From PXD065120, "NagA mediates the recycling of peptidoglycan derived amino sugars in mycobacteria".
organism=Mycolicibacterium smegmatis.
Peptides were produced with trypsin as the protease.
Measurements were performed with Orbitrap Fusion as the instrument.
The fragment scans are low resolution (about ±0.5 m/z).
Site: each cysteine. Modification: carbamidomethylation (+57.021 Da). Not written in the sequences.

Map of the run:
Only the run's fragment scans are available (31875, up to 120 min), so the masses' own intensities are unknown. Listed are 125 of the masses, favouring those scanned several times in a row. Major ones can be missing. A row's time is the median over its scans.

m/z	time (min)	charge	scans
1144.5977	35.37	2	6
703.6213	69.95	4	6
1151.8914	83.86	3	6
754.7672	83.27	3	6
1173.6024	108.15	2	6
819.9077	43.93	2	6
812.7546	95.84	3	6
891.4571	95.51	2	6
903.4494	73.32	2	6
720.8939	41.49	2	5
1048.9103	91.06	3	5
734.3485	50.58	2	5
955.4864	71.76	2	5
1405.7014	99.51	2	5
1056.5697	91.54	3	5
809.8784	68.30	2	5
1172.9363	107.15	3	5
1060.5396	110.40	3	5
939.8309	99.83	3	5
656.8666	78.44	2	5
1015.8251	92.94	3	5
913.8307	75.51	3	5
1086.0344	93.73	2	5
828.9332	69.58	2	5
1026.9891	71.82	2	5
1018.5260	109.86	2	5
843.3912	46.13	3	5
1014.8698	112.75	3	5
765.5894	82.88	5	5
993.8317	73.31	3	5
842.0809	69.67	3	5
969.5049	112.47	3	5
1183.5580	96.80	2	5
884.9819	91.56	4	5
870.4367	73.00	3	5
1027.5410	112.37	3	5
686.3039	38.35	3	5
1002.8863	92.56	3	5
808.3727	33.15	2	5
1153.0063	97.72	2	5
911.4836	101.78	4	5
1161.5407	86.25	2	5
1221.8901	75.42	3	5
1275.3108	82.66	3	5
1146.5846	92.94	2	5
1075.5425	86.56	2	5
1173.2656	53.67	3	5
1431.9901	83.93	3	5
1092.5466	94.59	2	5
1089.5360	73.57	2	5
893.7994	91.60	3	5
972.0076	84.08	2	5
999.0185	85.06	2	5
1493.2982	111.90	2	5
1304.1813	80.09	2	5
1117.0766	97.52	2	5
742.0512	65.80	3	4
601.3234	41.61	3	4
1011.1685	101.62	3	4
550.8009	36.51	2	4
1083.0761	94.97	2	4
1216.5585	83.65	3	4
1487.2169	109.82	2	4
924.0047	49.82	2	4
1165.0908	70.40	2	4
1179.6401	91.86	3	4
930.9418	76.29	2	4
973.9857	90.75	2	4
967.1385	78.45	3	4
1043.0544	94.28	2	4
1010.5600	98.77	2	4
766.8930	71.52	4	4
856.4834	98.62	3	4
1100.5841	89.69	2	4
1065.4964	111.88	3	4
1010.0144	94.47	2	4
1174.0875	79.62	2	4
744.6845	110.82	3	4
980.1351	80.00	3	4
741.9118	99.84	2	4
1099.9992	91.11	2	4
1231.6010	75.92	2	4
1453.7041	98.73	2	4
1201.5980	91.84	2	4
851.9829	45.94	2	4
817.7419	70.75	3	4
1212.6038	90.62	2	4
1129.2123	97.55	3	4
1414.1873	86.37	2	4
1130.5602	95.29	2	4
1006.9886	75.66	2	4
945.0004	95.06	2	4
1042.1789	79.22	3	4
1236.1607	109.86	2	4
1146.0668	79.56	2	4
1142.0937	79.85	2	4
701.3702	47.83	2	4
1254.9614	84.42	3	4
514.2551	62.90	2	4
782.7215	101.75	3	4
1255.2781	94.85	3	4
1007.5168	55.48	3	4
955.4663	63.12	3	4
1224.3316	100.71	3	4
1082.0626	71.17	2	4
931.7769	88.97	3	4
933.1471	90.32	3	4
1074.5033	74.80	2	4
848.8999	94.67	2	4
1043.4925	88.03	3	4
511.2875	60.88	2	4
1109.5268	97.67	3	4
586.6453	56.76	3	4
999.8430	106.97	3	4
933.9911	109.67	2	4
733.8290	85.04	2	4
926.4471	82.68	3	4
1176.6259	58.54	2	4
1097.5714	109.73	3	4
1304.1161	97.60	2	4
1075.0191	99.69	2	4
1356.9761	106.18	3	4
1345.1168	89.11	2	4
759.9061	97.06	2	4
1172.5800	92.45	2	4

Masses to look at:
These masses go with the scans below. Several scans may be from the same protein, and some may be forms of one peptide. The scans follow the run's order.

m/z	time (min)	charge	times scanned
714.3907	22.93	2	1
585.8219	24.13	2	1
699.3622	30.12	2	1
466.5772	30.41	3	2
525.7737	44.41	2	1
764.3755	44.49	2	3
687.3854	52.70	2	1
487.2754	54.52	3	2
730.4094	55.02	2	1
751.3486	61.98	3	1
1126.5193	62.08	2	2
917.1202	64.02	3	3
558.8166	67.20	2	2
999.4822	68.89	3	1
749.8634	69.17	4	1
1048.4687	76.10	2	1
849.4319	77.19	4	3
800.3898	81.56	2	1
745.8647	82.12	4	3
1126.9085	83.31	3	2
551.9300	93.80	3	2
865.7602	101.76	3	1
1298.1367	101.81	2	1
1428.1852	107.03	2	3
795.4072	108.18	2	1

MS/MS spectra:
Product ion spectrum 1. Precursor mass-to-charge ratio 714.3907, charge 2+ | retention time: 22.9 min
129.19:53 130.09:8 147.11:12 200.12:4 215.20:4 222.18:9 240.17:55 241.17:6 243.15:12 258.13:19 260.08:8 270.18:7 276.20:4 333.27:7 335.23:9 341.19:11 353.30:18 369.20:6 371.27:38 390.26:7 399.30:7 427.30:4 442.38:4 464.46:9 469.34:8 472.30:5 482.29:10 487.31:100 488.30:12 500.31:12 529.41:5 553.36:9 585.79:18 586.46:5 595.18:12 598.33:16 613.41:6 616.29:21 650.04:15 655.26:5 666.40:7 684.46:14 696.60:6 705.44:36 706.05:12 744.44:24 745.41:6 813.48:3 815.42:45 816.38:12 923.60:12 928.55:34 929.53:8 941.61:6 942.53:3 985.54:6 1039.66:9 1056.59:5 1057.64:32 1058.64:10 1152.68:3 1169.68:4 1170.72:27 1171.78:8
ID: EKLELAKEPGGEK [near certain, 99%]
Interpreted peaks: y1-H2O (129.19) | y1 (147.11) | b2-H2O (240.17) | b2 (258.13) | y2 (276.20) | y3 (333.27) | b3-H2O (353.30) | b3 (371.27) | y4 (390.26) | y8-H2O 2+ (399.30) | y5-H2O (469.34) | a4 (472.30) | b4-H2O (482.29) | y5 (487.31) | y5 iso1 (488.30) | b4 (500.31) | y10 2+ (529.41) | y11 2+ (585.79) | y6-H2O (598.33) | b5 (613.41) | y6 (616.29) | y12 2+ (650.04) | b6-H2O (666.40) | b6 (684.46) | parent-H2O 2+ (705.44) | y7 (744.44) | y7 iso1 (745.41) | y8 (815.42) | y8 iso1 (816.38) | b8-H2O (923.60) | y9 (928.55) | y9 iso1 (929.53) | b8 (941.61) | b8 iso1 (942.53) | y10-H2O (1039.66) | y10 (1057.64) | y10 iso1 (1058.64) | y11 (1170.72) | y11 iso1 (1171.78)

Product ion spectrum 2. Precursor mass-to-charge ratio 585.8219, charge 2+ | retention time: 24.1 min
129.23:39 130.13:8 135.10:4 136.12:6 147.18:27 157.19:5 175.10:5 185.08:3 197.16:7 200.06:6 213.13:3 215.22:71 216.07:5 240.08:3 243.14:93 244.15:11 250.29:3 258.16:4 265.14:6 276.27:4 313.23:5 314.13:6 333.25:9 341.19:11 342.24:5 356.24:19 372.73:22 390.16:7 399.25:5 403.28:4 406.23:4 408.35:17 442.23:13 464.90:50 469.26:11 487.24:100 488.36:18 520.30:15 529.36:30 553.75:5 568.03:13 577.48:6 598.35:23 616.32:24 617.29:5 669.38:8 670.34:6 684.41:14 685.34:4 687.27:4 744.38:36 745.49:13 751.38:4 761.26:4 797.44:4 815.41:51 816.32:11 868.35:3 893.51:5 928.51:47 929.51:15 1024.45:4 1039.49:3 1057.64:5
Relative to scan 1, the neutral mass is about 257.14 Da lighter. The peaks in common include scan 1's y4, y5, y6, y7, y8, y9, y10 and y10 2+. Moved by the same mass: scan 1's b4 to 243.14 (b2 here), b5 to 356.24 (b3 here), b8 to 684.41 (b6 here).
ID: LELAKEPGGEK [near certain, 99%]
Interpreted peaks: y1-H2O (129.23) | y1 (147.18) | a2 (215.22) | b2 (243.14) | y2-H2O (258.16) | y2 (276.27) | y3 (333.25) | b3 (356.24) | y7 2+ (372.73) | y4 (390.16) | a4 (399.25) | y8 2+ (408.35) | y9 2+ (464.90) | y5-H2O (469.26) | y5 (487.24) | y5 iso1 (488.36) | y10-H2O 2+ (520.30) | y10 2+ (529.36) | y6-H2O (598.35) | y6 (616.32) | y6 iso1 (617.29) | b6 (684.41) | b6 iso1 (685.34) | y7 (744.38) | y7 iso1 (745.49) | y8-H2O (797.44) | y8 (815.41) | y8 iso1 (816.32) | y9 (928.51) | y9 iso1 (929.51) | b10 (1024.45) | y10-H2O (1039.49) | y10 (1057.64)

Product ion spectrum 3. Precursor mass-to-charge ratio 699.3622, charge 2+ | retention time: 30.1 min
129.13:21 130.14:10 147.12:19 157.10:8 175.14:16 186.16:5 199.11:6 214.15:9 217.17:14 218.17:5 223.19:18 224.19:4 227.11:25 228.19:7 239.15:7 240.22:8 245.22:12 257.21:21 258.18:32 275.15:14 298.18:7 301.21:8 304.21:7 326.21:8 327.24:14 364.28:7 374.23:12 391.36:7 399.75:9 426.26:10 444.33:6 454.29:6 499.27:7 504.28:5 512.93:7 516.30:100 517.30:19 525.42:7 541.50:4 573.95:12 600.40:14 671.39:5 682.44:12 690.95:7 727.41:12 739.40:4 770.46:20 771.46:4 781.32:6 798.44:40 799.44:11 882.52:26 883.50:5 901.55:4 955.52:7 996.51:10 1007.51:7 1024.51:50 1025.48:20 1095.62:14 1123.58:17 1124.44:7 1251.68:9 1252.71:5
ID: RFPDPNAPEVQK [near certain, 99%]
Interpreted peaks: a1 or y1-H2O (129.13) | y1 (147.12) | y2-H2O (257.21) | y2-NH3 (258.18) | y2 (275.15) | b2 (304.21) | y6-H2O 2+ (327.24) | b6 2+ (364.28) | y3 (374.23) | b7 2+ (399.75) | b4-NH3 (499.27) | b4 (516.30) | b4 iso1 (517.30) | y5 (600.40) | y6 (671.39) | b6 (727.41) | a7 (770.46) | b7-NH3 (781.32) | b7 (798.44) | b7 iso1 (799.44) | y8 (882.52) | y8 iso1 (883.50) | a9 (996.51) | b9-NH3 (1007.51) | b9 (1024.51) | b9 iso1 (1025.48) | a10 (1095.62) | b10 (1123.58) | b10 iso1 (1124.44) | b11 (1251.68) | b11 iso1 (1252.71)

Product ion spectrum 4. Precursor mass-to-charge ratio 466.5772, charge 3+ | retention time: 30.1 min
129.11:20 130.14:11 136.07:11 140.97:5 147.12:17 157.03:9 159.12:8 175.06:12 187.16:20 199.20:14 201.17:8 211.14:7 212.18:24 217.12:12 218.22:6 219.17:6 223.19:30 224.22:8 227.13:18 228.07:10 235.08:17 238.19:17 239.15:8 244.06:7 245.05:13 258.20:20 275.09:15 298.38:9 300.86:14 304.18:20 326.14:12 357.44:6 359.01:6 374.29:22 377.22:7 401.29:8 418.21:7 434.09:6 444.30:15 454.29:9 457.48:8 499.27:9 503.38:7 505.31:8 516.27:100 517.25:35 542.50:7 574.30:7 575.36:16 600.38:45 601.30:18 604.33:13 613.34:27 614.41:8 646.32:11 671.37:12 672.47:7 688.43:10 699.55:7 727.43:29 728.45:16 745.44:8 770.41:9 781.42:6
Same neutral mass as scan 3, at another charge and at about the same time. Recurring here: scan 3's b2, b4, b6, y1, y2, y3, y5 and y6.
ID: RFPDPNAPEVQK [near certain, 99%]
Interpreted peaks: a1 or y1-H2O (129.11) | y1 (147.12) | b3 2+ (201.17) | y2-NH3 (258.20) | y2 (275.09) | y5 2+ (300.86) | b2 (304.18) | y3 (374.29) | b3 (401.29) | y9 2+ or b4-NH3 (499.27) | y4 (503.38) | b4 (516.27) | b4 iso1 (517.25) | y5 (600.38) | y5 iso1 (601.30) | b5 (613.34) | b5 iso1 (614.41) | y6 (671.37) | b6 (727.43) | b6 iso1 (728.45) | b7-NH3 (781.42)

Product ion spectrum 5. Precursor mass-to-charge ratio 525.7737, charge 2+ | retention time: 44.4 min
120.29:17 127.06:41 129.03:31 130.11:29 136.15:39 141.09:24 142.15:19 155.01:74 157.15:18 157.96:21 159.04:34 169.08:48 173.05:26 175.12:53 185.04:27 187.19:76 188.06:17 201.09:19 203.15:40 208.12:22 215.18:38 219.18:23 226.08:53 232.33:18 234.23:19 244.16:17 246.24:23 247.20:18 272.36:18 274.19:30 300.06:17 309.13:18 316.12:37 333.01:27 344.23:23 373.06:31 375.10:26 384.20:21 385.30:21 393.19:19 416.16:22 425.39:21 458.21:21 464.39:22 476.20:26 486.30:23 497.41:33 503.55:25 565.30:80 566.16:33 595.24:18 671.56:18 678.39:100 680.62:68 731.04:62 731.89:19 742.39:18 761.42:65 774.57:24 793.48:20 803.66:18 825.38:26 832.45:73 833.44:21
ID: GPAM(ox)ITAFAR [near certain, 99%]
Interpreted peaks: a2 (127.06) | b2 (155.01) | y1-H2O (157.15) | y1 (175.12) | b3-H2O (208.12) | b3 (226.08) | y2 (246.24) | b4 (373.06) | y3 (393.19) | y4 (464.39) | b5 (486.30) | y9 2+ (497.41) | y5 (565.30) | y5 iso1 (566.16) | y6 (678.39) | y7 (825.38)

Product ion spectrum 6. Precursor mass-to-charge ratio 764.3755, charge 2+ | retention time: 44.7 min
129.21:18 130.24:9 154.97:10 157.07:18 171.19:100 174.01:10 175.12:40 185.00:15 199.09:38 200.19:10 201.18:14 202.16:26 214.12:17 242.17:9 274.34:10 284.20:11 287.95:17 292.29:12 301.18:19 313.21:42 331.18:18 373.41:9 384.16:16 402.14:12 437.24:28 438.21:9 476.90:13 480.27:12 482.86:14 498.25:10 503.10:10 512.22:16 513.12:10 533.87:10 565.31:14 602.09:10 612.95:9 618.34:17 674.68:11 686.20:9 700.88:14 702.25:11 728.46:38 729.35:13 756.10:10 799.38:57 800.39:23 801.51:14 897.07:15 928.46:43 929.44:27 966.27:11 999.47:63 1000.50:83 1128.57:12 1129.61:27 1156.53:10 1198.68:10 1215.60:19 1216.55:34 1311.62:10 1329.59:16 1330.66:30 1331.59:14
ID: VVNSEAEAYQYVR [near certain, 99%]
Interpreted peaks: y1-H2O (157.07) | a2 (171.19) | y1 (175.12) | b2 (199.09) | b3 (313.21) | y3 (437.24) | y3 iso1 (438.21) | b5-NH3 (512.22) | y4 (565.31) | y5 (728.46) | y6 (799.38) | y7 (928.46) | y7 iso1 (929.44) | y8 (999.47) | y9 (1128.57) | y10 (1215.60) | y11-H2O (1311.62) | y11 (1329.59)

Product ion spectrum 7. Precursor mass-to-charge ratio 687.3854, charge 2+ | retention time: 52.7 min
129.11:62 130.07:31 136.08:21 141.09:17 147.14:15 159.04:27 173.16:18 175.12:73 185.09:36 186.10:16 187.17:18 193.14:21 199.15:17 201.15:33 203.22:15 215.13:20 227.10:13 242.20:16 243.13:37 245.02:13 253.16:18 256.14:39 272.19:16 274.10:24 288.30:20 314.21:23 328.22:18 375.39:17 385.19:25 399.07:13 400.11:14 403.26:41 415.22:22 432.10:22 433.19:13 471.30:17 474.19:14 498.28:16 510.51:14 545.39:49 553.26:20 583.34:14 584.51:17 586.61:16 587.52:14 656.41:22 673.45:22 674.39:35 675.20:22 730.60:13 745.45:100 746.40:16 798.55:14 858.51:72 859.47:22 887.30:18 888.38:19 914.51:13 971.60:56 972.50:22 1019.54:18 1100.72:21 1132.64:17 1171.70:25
ID: TTAELLAELREK [near certain, 99%]
Interpreted peaks: y1-H2O (129.11) | y1 (147.14) | a2 (175.12) | b2-H2O (185.09) | b2 (203.22) | b3-H2O (256.14) | b3 (274.10) | b4-H2O (385.19) | b4 (403.26) | y3-NH3 (415.22) | b5-H2O (498.28) | y4 (545.39) | y10 2+ (586.61) | y5-H2O (656.41) | y5 (674.39) | y6 (745.45) | y6 iso1 (746.40) | y7 (858.51) | y7 iso1 (859.47) | a9 (914.51) | y8 (971.60) | y8 iso1 (972.50) | y9 (1100.72) | y10 (1171.70)

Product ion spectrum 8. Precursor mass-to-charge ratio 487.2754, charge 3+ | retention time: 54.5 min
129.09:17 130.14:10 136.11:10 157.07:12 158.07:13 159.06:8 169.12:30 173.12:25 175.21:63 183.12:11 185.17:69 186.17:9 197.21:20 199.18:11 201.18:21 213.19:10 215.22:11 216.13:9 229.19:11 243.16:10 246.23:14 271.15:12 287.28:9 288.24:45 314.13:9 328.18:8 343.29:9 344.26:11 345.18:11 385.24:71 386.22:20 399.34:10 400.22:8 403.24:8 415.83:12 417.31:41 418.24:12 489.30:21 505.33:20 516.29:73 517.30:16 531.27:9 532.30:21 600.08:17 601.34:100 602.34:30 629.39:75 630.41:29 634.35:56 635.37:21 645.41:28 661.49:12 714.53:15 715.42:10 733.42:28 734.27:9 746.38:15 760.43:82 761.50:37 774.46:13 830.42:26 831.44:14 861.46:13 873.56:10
ID: TNKTTAELLAELR [near certain, 99%]
Interpreted peaks: y1 (175.21) | y2 (288.24) | b3 (344.26) | y3 (417.31) | y3 iso1 (418.24) | y5 (601.34) | y5 iso1 (602.34) | b12-H2O 2+ (634.35) | y6 (714.53) | b7 (746.38)

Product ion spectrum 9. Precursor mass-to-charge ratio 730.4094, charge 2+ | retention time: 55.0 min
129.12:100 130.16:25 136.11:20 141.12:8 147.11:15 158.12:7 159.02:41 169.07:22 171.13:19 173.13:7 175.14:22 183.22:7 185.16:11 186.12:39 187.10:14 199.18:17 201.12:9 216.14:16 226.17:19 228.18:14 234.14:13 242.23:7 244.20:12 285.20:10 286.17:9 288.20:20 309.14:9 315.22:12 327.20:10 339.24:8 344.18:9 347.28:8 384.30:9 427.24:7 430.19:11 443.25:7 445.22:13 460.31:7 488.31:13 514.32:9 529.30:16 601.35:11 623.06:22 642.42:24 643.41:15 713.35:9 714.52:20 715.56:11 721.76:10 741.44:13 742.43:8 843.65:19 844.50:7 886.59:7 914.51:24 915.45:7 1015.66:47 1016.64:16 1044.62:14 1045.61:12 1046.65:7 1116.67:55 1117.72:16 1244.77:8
Same neutral mass as scan 8, at another charge and at about the same time. Recurring here: scan 8's b3, y1, y2, y5 and y6.
ID: TNKTTAELLAELR [near certain, 99%]
Interpreted peaks: y1-NH3 (158.12) | y1 (175.14) | b2-NH3 (199.18) | b2 (216.14) | y2 (288.20) | b3-NH3 (327.20) | b3 (344.18) | b4-H2O (427.24) | b4 (445.22) | y4 (488.31) | b5-NH3 (529.30) | y5 (601.35) | y11 2+ (623.06) | y6 (714.52) | y6 iso1 (715.56) | y7 (843.65) | y7 iso1 (844.50) | y8 (914.51) | y8 iso1 (915.45) | y9 (1015.66) | y9 iso1 (1016.64) | y10 (1116.67) | y10 iso1 (1117.72) | y11 (1244.77)

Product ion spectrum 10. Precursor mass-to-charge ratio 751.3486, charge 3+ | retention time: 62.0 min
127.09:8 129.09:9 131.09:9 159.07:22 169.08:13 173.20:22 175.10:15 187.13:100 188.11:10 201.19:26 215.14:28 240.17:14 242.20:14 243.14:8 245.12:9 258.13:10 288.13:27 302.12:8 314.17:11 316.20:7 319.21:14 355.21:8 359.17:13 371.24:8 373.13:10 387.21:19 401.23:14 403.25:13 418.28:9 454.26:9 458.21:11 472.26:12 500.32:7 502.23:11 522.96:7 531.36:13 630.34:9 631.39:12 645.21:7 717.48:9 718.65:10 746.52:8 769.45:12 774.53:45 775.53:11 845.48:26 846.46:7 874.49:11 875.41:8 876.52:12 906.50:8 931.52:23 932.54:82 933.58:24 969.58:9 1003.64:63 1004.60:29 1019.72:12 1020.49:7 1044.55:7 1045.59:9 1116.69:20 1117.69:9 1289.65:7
ID: DVTGEDVTFDELGGADEQAKR [near certain, 99%]
Interpreted peaks: y1 (175.10) | a2 (187.13) | b2 (215.14) | a3 (288.13) | b3 (316.20) | b4-H2O (355.21) | b4 (373.13) | b5 or y4 (502.23) | y10 2+ (522.96) | b10-H2O 2+ (531.36) | y5 (631.39) | y12 2+ (645.21) | y13 2+ or b14 2+ (718.65) | y6 (746.52) | y8 (874.49) | y9 (931.52) | y19 2+ (1019.72) | y10 (1044.55)

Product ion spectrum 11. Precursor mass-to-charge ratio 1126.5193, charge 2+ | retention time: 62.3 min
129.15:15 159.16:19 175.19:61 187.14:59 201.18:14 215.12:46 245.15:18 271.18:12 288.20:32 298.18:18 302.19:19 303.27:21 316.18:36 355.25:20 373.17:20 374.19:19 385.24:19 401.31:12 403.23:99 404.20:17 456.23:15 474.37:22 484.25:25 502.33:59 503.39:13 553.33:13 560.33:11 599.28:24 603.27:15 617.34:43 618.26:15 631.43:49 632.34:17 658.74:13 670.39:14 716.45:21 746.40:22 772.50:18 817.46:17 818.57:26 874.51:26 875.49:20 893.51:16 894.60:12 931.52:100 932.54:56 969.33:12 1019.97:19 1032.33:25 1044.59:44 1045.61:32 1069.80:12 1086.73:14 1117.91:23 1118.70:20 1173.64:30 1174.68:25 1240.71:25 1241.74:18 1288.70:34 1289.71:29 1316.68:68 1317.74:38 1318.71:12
Same neutral mass as scan 10, at another charge and at about the same time. Shared peaks include that scan's b3, b4, y1, y5, y6, y8, y9 and y10.
ID: DVTGEDVTFDELGGADEQAKR [near certain, 99%]
Interpreted peaks: y1 (175.19) | a2 (187.14) | b2 (215.12) | a3 (288.20) | b3-H2O (298.18) | y2 (303.27) | b3 (316.18) | b4-H2O (355.25) | b4 (373.17) | a5 (474.37) | b5-H2O (484.25) | y4 (502.33) | y4 iso1 (503.39) | b6-H2O (599.28) | b6 (617.34) | b6 iso1 (618.26) | y5 (631.43) | y5 iso1 (632.34) | b7 (716.45) | y6 (746.40) | b8 or y7 (817.46) | y15 2+ (818.57) | y8 (874.51) | y9 (931.52) | y9 iso1 (932.54) | y10 (1044.59) | y10 iso1 (1045.61) | y11 (1173.64) | y11 iso1 (1174.68) | y12 (1288.70) | y12 iso1 (1289.71)

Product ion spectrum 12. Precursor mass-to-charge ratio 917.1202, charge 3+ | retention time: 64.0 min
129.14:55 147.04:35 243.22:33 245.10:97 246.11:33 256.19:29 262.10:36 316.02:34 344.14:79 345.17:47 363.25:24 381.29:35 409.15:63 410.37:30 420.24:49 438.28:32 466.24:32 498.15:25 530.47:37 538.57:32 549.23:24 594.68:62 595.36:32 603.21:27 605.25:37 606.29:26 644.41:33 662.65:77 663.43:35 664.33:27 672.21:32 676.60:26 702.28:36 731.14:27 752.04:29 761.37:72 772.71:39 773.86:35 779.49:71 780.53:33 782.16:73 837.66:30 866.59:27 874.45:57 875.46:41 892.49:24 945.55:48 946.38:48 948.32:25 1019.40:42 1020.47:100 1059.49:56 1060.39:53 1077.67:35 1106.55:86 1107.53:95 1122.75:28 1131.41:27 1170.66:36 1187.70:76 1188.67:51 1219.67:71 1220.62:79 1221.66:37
ID: VDGHPVGVIANQPM(ox)VLSGAIDNEASDK [near certain, 99%]
Interpreted peaks: y1-H2O (129.14) | y1 (147.04) | y2 (262.10) | b4 (409.15) | y4 (420.24) | b11 2+ (530.47) | y5 (549.23) | b6 (605.25) | b8 (761.37) | y15 2+ (782.16) | b9 (874.45) | b9 iso1 (875.46) | b10 (945.55) | y10 (1019.40) | b11 (1059.49) | y11 (1106.55) | y22 2+ (1122.75) | b12 (1187.70) | b12 iso1 (1188.67) | y12 (1219.67)

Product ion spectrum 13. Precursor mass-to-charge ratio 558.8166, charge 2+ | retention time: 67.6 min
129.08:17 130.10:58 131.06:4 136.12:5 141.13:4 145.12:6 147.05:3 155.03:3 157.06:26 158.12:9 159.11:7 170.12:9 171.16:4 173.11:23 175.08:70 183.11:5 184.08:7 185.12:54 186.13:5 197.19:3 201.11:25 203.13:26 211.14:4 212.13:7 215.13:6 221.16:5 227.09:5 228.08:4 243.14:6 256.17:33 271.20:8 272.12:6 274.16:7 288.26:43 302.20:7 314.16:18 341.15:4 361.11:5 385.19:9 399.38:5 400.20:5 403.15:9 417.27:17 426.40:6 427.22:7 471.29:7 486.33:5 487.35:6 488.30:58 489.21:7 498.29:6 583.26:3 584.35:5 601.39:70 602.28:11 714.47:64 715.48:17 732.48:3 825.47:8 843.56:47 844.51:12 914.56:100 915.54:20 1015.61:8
Compared with scan 7, the neutral mass is about 257.14 Da lighter. Shared peaks include scan 7's b2, b3 and b4. Shifted by that mass: that scan's y4 to 288.26 (y2 here), y5 to 417.27 (y3 here), y6 to 488.30 (y4 here), y7 to 601.39 (y5 here), y8 to 714.47 (y6 here).
ID: TTAELLAELR [near certain, 99%]
Interpreted peaks: y1-H2O (157.06) | a2 or y1 (175.08) | b2-H2O (185.12) | b2 (203.13) | b3-H2O (256.17) | y2-NH3 (271.20) | b3 (274.16) | y2 (288.26) | b4-H2O (385.19) | b4 (403.15) | y3 (417.27) | y4-NH3 (471.29) | y4 (488.30) | y4 iso1 (489.21) | b5-H2O (498.29) | y5-NH3 (584.35) | y5 (601.39) | y5 iso1 (602.28) | y6 (714.47) | y6 iso1 (715.48) | y7-H2O (825.47) | y7 (843.56) | y7 iso1 (844.51) | y8 (914.56) | y8 iso1 (915.54) | y9 (1015.61)

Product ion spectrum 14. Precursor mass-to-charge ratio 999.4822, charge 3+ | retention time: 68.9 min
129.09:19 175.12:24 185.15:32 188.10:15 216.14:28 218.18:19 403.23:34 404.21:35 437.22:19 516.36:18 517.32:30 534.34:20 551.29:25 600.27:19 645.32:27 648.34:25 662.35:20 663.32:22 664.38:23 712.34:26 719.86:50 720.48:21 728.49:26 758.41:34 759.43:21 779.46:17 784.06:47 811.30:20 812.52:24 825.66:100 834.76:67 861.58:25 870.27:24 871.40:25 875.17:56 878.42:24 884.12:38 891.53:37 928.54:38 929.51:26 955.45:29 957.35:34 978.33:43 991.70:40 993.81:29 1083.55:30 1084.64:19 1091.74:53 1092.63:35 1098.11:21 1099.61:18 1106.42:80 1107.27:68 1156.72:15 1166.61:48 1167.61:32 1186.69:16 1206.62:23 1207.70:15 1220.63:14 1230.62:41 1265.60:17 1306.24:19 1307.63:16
ID: GTIDGRPVGVFSHDQTVFQGSVGEM(ox)FGR [very likely, 90%]
Interpreted peaks: y1 (175.12) | b6 (600.27) | b13 2+ (662.35) | y6 (712.34) | b14 2+ (719.86) | b8-NH3 (779.46) | b15 2+ (784.06) | y7 (811.30) | b16 2+ (834.76) | b17-H2O 2+ (875.17) | b17 2+ (884.12) | y9 (955.45) | b18 2+ (957.35) | parent-H2O 3+ (993.81) | y10 (1083.55) | y10 iso1 (1084.64) | b11 (1099.61) | b12 (1186.69) | y11 (1230.62)

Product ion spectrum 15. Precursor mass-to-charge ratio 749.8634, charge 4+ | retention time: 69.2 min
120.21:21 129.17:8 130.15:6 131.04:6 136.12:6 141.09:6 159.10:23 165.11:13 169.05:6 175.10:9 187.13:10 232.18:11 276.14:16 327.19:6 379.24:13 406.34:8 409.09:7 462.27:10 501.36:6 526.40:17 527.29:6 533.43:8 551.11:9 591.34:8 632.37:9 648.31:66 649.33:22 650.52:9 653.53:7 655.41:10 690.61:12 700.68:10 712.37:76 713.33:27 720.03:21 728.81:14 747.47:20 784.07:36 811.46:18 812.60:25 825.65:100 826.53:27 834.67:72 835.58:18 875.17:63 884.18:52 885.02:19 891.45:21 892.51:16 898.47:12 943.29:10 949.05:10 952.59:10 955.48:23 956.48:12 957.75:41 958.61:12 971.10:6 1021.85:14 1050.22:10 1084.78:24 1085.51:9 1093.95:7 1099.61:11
The same neutral mass as scan 14, in a different charge state and at about the same time. Shared peaks include that scan's b15 2+, b16 2+, b17 2+, b18 2+, y1, y6, y7 and y9.
ID: GTIDGRPVGVFSHDQTVFQGSVGEM(ox)FGR [near certain, 99%]
Interpreted peaks: imm. F (120.21) | b2-H2O (141.09) | b2 (159.10) | y1 (175.10) | y2 (232.18) | y3 (379.24) | y7 2+ (406.34) | y4 (526.40) | y4 iso1 (527.29) | y5 (655.41) | b20 3+ (700.68) | y6 (712.37) | y6 iso1 (713.33) | b14 2+ (720.03) | b15 2+ (784.07) | y7 (811.46) | b16-H2O 2+ (825.65) | b16 2+ (834.67) | b17-H2O 2+ (875.17) | b17 2+ (884.18) | y8 (898.47) | b10 (952.59) | y9 (955.48) | y9 iso1 (956.48) | b18 2+ (957.75) | b19 2+ (1021.85) | b20 2+ (1050.22) | b21-H2O 2+ (1084.78) | b11 (1099.61)

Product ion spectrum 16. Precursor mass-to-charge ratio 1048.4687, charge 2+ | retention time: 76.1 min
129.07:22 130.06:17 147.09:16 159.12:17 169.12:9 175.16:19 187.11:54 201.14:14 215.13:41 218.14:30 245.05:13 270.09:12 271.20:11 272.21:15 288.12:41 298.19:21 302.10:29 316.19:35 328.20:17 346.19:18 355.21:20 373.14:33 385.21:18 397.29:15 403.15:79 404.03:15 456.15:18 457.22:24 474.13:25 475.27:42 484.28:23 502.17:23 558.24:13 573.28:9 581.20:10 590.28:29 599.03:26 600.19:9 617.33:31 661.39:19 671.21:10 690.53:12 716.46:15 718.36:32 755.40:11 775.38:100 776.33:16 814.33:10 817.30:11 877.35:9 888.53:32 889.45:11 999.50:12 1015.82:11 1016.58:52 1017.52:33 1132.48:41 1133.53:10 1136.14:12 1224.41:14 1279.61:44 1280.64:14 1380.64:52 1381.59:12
Compared with scan 10, the neutral mass is about 156.10 Da lighter. The peaks in common include scan 10's b2, b3 and b4. Moved by the same mass: scan 10's y5 to 475.27 (y4 here), y6 to 590.28 (y5 here), y8 to 718.36 (y7 here), y9 to 775.38 (y8 here), y10 to 888.53 (y9 here).
ID: DVTGEDVTFDELGGADEQAK [near certain, 99%]
Interpreted peaks: y1-H2O (129.07) | y1 (147.09) | a2 (187.11) | y2-NH3 (201.14) | b2 (215.13) | y2 (218.14) | a3 (288.12) | b3-H2O (298.19) | b3 (316.19) | y3-H2O (328.20) | y3 (346.19) | b4-H2O (355.21) | b4 (373.14) | y4-H2O (457.22) | y4 (475.27) | b5-H2O (484.28) | b5 (502.17) | y5-NH3 (573.28) | y5 (590.28) | b6 (617.33) | y6 (661.39) | b7 (716.46) | y7 (718.36) | y8 (775.38) | y8 iso1 (776.33) | b8 (817.30) | y9 (888.53) | y9 iso1 (889.45) | y10-H2O (999.50) | y10 (1017.52) | y11 (1132.48) | y11 iso1 (1133.53) | y12 (1279.61) | y12 iso1 (1280.64) | y13 (1380.64) | y13 iso1 (1381.59)

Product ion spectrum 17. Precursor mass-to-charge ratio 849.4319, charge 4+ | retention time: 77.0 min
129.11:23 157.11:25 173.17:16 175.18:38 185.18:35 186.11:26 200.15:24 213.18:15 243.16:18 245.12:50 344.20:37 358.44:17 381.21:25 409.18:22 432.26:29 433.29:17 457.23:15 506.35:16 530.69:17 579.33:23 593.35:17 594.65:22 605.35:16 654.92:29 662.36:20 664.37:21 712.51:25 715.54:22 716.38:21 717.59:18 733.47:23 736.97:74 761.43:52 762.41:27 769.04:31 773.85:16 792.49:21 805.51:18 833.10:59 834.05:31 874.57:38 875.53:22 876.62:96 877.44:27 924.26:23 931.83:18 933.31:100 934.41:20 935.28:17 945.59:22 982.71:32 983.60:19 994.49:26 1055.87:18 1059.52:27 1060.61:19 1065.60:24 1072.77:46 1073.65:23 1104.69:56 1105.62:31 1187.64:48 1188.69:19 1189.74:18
Compared with scan 12, this peptide measures about 645.36 Da heavier. Shared peaks include scan 12's b4, b6, b8, b9, b10, b11 and b12. Shifted by that mass, divided by the ion's charge: that scan's y1 to 792.49 (y7 here), y4 to 1065.60 (y10 here), y15 2+ to 1104.69 (y21 2+ here).
ID: VDGHPVGVIANQPM(ox)VLSGAIDNEASDKAASFIR [near certain, 99%]
Interpreted peaks: y1-H2O (157.11) | y1 (175.18) | b8 2+ or a4 (381.21) | b4 (409.18) | b5 (506.35) | y5 (593.35) | b6 (605.35) | y12 2+ (654.92) | b7 (662.36) | y6 (664.37) | y13 2+ (712.51) | a8 (733.47) | y21 3+ (736.97) | b8 (761.43) | b8 iso1 (762.41) | y14 2+ (769.04) | y7 (792.49) | y16 2+ (833.10) | b9 (874.57) | b9 iso1 (875.53) | y17 2+ (876.62) | y18 2+ (933.31) | b10 (945.59) | y19 2+ (982.71) | y9 (994.49) | b11 (1059.52) | b11 iso1 (1060.61) | y10 (1065.60) | y21 2+ (1104.69) | b12 (1187.64) | b12 iso1 (1188.69)

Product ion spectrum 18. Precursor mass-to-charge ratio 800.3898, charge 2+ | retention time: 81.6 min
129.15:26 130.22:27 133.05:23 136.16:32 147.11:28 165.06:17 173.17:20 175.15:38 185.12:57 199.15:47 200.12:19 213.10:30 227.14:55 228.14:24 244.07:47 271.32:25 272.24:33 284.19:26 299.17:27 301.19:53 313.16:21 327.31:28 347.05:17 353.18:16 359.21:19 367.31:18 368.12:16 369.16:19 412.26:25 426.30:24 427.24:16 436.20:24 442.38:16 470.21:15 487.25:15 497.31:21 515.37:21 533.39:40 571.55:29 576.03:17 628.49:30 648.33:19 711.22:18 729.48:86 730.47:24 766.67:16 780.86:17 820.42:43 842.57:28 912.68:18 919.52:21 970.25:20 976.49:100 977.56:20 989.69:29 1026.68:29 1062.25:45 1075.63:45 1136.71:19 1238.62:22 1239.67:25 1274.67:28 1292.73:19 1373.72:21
ID: DQGYM(ox)FITGPDVIK [near certain, 99%]
Interpreted peaks: y1-H2O (129.15) | y1-NH3 (130.22) | imm. Y (136.16) | y1 (147.11) | b2-NH3 (227.14) | b2 (244.07) | b3-NH3 (284.19) | b3 (301.19) | y3 (359.21) | a4 (436.20) | y5 (571.55) | y6 (628.49) | y7 (729.48) | y7 iso1 (730.47) | y8 (842.57) | y9 (989.69) | y10 (1136.71)

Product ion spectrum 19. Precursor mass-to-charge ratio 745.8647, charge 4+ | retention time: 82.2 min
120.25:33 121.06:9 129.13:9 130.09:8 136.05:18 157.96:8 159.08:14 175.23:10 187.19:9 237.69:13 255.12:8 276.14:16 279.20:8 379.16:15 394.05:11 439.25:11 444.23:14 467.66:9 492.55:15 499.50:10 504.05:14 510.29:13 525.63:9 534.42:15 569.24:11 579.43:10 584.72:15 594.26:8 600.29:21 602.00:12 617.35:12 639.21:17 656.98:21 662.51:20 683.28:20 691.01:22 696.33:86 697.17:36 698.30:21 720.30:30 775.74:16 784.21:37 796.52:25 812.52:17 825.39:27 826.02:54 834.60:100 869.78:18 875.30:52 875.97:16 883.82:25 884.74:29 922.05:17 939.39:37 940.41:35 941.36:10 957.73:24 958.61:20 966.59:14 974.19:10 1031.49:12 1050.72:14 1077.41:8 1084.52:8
Relative to scan 15, this peptide measures about 15.99 Da lighter. Shared peaks include scan 15's b2, b14 2+, b15 2+, b16 2+, b18 2+, y1 and y3. Shifted by that mass: that scan's y4 to 510.29, y5 to 639.21, y6 to 696.33, y9 to 939.39.
ID: GTIDGRPVGVFSHDQTVFQGSVGEMFGR [near certain, 99%]
Interpreted peaks: imm. F (120.25) | b2 (159.08) | y1 (175.23) | b3-NH3 (255.12) | y3 (379.16) | b5 (444.23) | y4 (510.29) | y10 2+ (534.42) | b6 (600.29) | y5 (639.21) | b13 2+ (662.51) | y6 (696.33) | y6 iso1 (697.17) | b14 2+ (720.30) | b15 2+ (784.21) | b8 (796.52) | a9 or b16-H2O 2+ (825.39) | b16 2+ (834.60) | y9 (939.39) | b18 2+ (957.73)

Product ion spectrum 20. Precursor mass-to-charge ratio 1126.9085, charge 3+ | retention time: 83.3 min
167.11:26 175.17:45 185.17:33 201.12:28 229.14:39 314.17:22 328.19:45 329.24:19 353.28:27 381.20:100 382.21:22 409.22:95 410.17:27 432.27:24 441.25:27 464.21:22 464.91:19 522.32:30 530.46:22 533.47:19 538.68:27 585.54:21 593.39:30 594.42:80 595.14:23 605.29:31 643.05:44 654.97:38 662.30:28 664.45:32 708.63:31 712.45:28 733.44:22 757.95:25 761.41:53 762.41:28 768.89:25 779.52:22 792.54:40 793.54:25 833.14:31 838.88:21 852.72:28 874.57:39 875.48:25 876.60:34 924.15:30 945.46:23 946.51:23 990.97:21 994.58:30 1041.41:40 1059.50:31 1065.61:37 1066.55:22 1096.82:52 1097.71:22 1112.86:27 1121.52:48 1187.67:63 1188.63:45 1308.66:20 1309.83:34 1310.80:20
Relative to scan 17, this peptide measures about 15.99 Da lighter. Shared peaks include that scan's y7, y9, y10, y12 2+, y13 2+, y14 2+, y16 2+ and y17 2+. Moved by the same mass, divided by the ion's charge: that scan's y21 2+ to 1096.82.
ID: VDGHPVGVIANQPMVLSGAIDNEASDKAASFIR [near certain, 99%]
Interpreted peaks: y1 (175.17) | b8 2+ or a4 (381.20) | b4 (409.22) | b4 iso1 (410.17) | y4 (522.32) | b11 2+ (530.46) | y10 2+ (533.47) | y5 (593.39) | b12 2+ (594.42) | b6 (605.29) | b13 2+ (643.05) | y12 2+ (654.97) | b7 (662.30) | y6 (664.45) | b14 2+ (708.63) | y13 2+ (712.45) | a8 (733.44) | b15 2+ (757.95) | b8 (761.41) | b8 iso1 (762.41) | y14 2+ (768.89) | y7 (792.54) | y7 iso1 (793.54) | y16 2+ (833.14) | b9 (874.57) | b9 iso1 (875.48) | y17 2+ (876.60) | b10 (945.46) | y29 3+ (990.97) | y9 (994.58) | b11 (1059.50) | y10 (1065.61) | y10 iso1 (1066.55) | y21 2+ (1096.82) | b12 (1187.67) | b12 iso1 (1188.63) | y12 (1308.66) | y25 2+ (1309.83)

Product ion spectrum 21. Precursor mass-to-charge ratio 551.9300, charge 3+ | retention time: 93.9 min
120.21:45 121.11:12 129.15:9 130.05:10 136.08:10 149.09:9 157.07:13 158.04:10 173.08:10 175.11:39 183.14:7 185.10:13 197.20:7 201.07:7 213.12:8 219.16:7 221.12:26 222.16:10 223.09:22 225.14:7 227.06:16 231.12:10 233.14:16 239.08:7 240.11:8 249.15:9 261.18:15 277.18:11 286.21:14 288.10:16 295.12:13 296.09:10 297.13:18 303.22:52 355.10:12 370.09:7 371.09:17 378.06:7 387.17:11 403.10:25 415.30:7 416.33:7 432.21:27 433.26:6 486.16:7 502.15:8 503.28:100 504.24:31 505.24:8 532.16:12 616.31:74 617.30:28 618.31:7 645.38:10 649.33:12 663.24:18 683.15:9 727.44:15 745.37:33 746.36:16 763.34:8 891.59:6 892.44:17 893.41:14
ID: IFDDGDVFEIAEQR [near certain, 99%]
Interpreted peaks: imm. F (120.21) | y1-H2O (157.07) | y1 (175.11) | a2 (233.14) | b2 (261.18) | y2 (303.22) | y3 (432.21) | y3 iso1 (433.26) | y4-NH3 (486.16) | y4 (503.28) | y4 iso1 (504.24) | y5 (616.31) | y5 iso1 (617.30) | b6 (663.24) | y6 (745.37) | y6 iso1 (746.36) | y7 (892.44)

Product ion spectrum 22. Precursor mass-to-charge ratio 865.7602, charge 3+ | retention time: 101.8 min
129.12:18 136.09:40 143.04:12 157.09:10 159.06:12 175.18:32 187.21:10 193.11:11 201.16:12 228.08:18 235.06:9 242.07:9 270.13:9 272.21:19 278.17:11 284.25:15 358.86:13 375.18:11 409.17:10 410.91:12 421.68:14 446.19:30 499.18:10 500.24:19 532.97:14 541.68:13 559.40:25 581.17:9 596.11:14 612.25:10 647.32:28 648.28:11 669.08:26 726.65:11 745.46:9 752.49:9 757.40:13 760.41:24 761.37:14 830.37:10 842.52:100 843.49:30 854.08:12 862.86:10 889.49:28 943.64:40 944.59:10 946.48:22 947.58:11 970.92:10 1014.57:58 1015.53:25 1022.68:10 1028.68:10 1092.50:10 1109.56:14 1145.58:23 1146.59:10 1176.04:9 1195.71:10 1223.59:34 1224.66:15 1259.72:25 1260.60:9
ID: IRDDFIEGYNLNMATPWIAAER [near certain, 99%]
Interpreted peaks: imm. Y (136.09) | y1-H2O (157.09) | imm. W (159.06) | y1 (175.18) | b3 2+ (193.11) | b2 (270.13) | y3 (375.18) | y4 (446.19) | b4 (500.24) | y5 (559.40) | b10 2+ (612.25) | b5 (647.32) | b5 iso1 (648.28) | b11 2+ (669.08) | y6 (745.46) | b6 (760.41) | b6 iso1 (761.37) | y7 (842.52) | y7 iso1 (843.49) | y15 2+ (854.08) | b7 (889.49) | y8 (943.64) | y8 iso1 (944.59) | b8 (946.48) | b8 iso1 (947.58) | y9 (1014.57) | y9 iso1 (1015.53) | b9-NH3 (1092.50) | b9 (1109.56) | y10 (1145.58) | b10 (1223.59) | b10 iso1 (1224.66) | y11 (1259.72) | y11 iso1 (1260.60)

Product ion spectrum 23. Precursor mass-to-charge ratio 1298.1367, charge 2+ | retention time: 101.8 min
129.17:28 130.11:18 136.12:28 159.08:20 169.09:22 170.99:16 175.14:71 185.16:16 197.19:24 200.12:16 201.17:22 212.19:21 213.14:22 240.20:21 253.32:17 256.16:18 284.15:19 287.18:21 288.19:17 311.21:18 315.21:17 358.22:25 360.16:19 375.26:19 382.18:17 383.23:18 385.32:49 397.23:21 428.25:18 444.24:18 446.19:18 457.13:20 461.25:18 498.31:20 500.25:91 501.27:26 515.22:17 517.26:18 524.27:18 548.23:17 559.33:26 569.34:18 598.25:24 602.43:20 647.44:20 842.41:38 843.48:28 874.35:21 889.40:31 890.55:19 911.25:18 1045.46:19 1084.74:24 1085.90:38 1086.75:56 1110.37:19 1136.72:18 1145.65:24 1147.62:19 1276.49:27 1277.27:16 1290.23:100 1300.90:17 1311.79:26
Same neutral mass as scan 22, in a different charge state and at about the same time. Shared peaks include that scan's b5, b7, y1, y3, y4, y5, y7 and y10.
ID: IRDDFIEGYNLNMATPWIAAER [very likely, 90%]
Interpreted peaks: imm. Y (136.12) | imm. W (159.08) | y1 (175.14) | y2-NH3 (287.18) | y3-NH3 (358.22) | y3 (375.26) | b3 (385.32) | y4-H2O (428.25) | y4 (446.19) | b4 (500.25) | b4 iso1 (501.27) | y5 (559.33) | b5 (647.44) | y7 (842.41) | b7 (889.40) | b7 iso1 (890.55) | y10 (1145.65)

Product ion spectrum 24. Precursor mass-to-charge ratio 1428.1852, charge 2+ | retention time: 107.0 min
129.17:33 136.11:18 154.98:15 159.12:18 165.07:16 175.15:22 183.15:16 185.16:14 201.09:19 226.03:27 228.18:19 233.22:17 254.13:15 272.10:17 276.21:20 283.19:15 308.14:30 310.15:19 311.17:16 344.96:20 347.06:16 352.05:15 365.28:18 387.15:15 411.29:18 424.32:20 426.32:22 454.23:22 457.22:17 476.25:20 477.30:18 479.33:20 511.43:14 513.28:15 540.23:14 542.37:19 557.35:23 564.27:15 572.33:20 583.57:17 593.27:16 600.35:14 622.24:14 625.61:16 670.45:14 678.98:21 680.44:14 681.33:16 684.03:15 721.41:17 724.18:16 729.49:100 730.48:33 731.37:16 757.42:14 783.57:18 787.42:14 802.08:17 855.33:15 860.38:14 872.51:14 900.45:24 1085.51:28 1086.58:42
ID: FCDSYNLPLVFVVDTPGAMPGVAEEK [very likely, 90%]
Interpreted peaks: y1-H2O (129.17) | imm. Y (136.11) | y2 (276.21) | b2 (308.14) | y4 (476.25) | y5-H2O (557.35) | y7 (729.49) | y7 iso1 (730.48) | b6 (787.42) | y8 (860.38) | b7 (900.45) | y11 (1085.51)

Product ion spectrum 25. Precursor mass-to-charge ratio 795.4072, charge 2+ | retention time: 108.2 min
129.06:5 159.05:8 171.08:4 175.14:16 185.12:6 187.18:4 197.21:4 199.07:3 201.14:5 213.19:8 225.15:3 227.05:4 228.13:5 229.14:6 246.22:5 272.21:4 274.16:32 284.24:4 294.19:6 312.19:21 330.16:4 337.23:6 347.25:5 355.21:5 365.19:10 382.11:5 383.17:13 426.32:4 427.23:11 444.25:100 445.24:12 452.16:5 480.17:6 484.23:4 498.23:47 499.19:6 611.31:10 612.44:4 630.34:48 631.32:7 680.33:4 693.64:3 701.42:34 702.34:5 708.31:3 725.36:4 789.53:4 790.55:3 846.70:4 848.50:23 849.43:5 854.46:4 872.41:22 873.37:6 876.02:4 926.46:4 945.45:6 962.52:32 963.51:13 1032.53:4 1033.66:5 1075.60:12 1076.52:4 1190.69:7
ID: QLSADLNFAWPTAR [near certain, 99%]
Interpreted peaks: imm. W (159.05) | y1 (175.14) | b2-NH3 (225.15) | y2-H2O (228.13) | y2-NH3 (229.14) | y2 (246.22) | b3-NH3 (312.19) | y3-NH3 (330.16) | y3 (347.25) | b4-NH3 (383.17) | y4-H2O (426.32) | y4-NH3 (427.23) | y4 (444.25) | y4 iso1 (445.24) | b5-NH3 (498.23) | b5-NH3 iso1 (499.19) | b6-NH3 (611.31) | y5 (630.34) | y6 (701.42) | y6 iso1 (702.34) | b7-NH3 (725.36) | y7 (848.50) | y7 iso1 (849.43) | b8-NH3 (872.41) | b8-NH3 iso1 (873.37) | y8-NH3 (945.45) | y8 (962.52) | y8 iso1 (963.51) | y9 (1075.60) | y9 iso1 (1076.52) | y10 (1190.69)

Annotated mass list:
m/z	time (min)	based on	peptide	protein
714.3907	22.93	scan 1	EKLELAKEPGGEK	Propionyl-CoA carboxylase beta chain (A0R616)
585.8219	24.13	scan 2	LELAKEPGGEK	Propionyl-CoA carboxylase beta chain (A0R616)
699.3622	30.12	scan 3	RFPDPNAPEVQK	Propionyl-CoA carboxylase beta chain (A0R616)
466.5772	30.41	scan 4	RFPDPNAPEVQK	Propionyl-CoA carboxylase beta chain (A0R616)
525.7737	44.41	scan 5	GPAM(ox)ITAFAR	Propionyl-CoA carboxylase beta chain (A0R616)
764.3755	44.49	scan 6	VVNSEAEAYQYVR	Propionyl-CoA carboxylase beta chain (A0R616)
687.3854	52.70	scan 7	TTAELLAELREK	Propionyl-CoA carboxylase beta chain (A0R616)
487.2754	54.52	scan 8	TNKTTAELLAELR	Propionyl-CoA carboxylase beta chain (A0R616)
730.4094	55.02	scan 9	TNKTTAELLAELR	Propionyl-CoA carboxylase beta chain (A0R616)
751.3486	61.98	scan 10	DVTGEDVTFDELGGADEQAKR	Propionyl-CoA carboxylase beta chain (A0R616)
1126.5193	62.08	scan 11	DVTGEDVTFDELGGADEQAKR	Propionyl-CoA carboxylase beta chain (A0R616)
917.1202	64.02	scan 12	VDGHPVGVIANQPM(ox)VLSGAIDNEASDK	Propionyl-CoA carboxylase beta chain (A0R616)
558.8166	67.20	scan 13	TTAELLAELR	Propionyl-CoA carboxylase beta chain (A0R616)
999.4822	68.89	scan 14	GTIDGRPVGVFSHDQTVFQGSVGEM(ox)FGR	Propionyl-CoA carboxylase beta chain (A0R616)
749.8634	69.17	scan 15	GTIDGRPVGVFSHDQTVFQGSVGEM(ox)FGR	Propionyl-CoA carboxylase beta chain (A0R616)
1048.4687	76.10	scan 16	DVTGEDVTFDELGGADEQAK	Propionyl-CoA carboxylase beta chain (A0R616)
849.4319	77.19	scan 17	VDGHPVGVIANQPM(ox)VLSGAIDNEASDKAASFIR	Propionyl-CoA carboxylase beta chain (A0R616)
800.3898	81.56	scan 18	DQGYM(ox)FITGPDVIK	Propionyl-CoA carboxylase beta chain (A0R616)
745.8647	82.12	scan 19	GTIDGRPVGVFSHDQTVFQGSVGEMFGR	Propionyl-CoA carboxylase beta chain (A0R616)
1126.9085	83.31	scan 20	VDGHPVGVIANQPMVLSGAIDNEASDKAASFIR	Propionyl-CoA carboxylase beta chain (A0R616)
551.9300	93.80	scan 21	IFDDGDVFEIAEQR	Propionyl-CoA carboxylase beta chain (A0R616)
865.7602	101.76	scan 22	IRDDFIEGYNLNMATPWIAAER	Propionyl-CoA carboxylase beta chain (A0R616)
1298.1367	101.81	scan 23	IRDDFIEGYNLNMATPWIAAER	Propionyl-CoA carboxylase beta chain (A0R616)
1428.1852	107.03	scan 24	FCDSYNLPLVFVVDTPGAMPGVAEEK	Propionyl-CoA carboxylase beta chain (A0R616)
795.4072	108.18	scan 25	QLSADLNFAWPTAR	Propionyl-CoA carboxylase beta chain (A0R616)

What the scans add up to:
- Scans 1, 2, 3, 4, 5, 6, 7, 8, 9, 10, 11, 12, 13, 14, 15, 16, 17, 18, 19, 20, 21, 22, 23, 24 and 25: 18 peptides of Propionyl-CoA carboxylase beta chain (MSMEG_6391, A0R616). These scans cover residues 2-27, 79-106, 186-220, 226-238, 291-373, 414-427 and 443-476 of its 517 residues.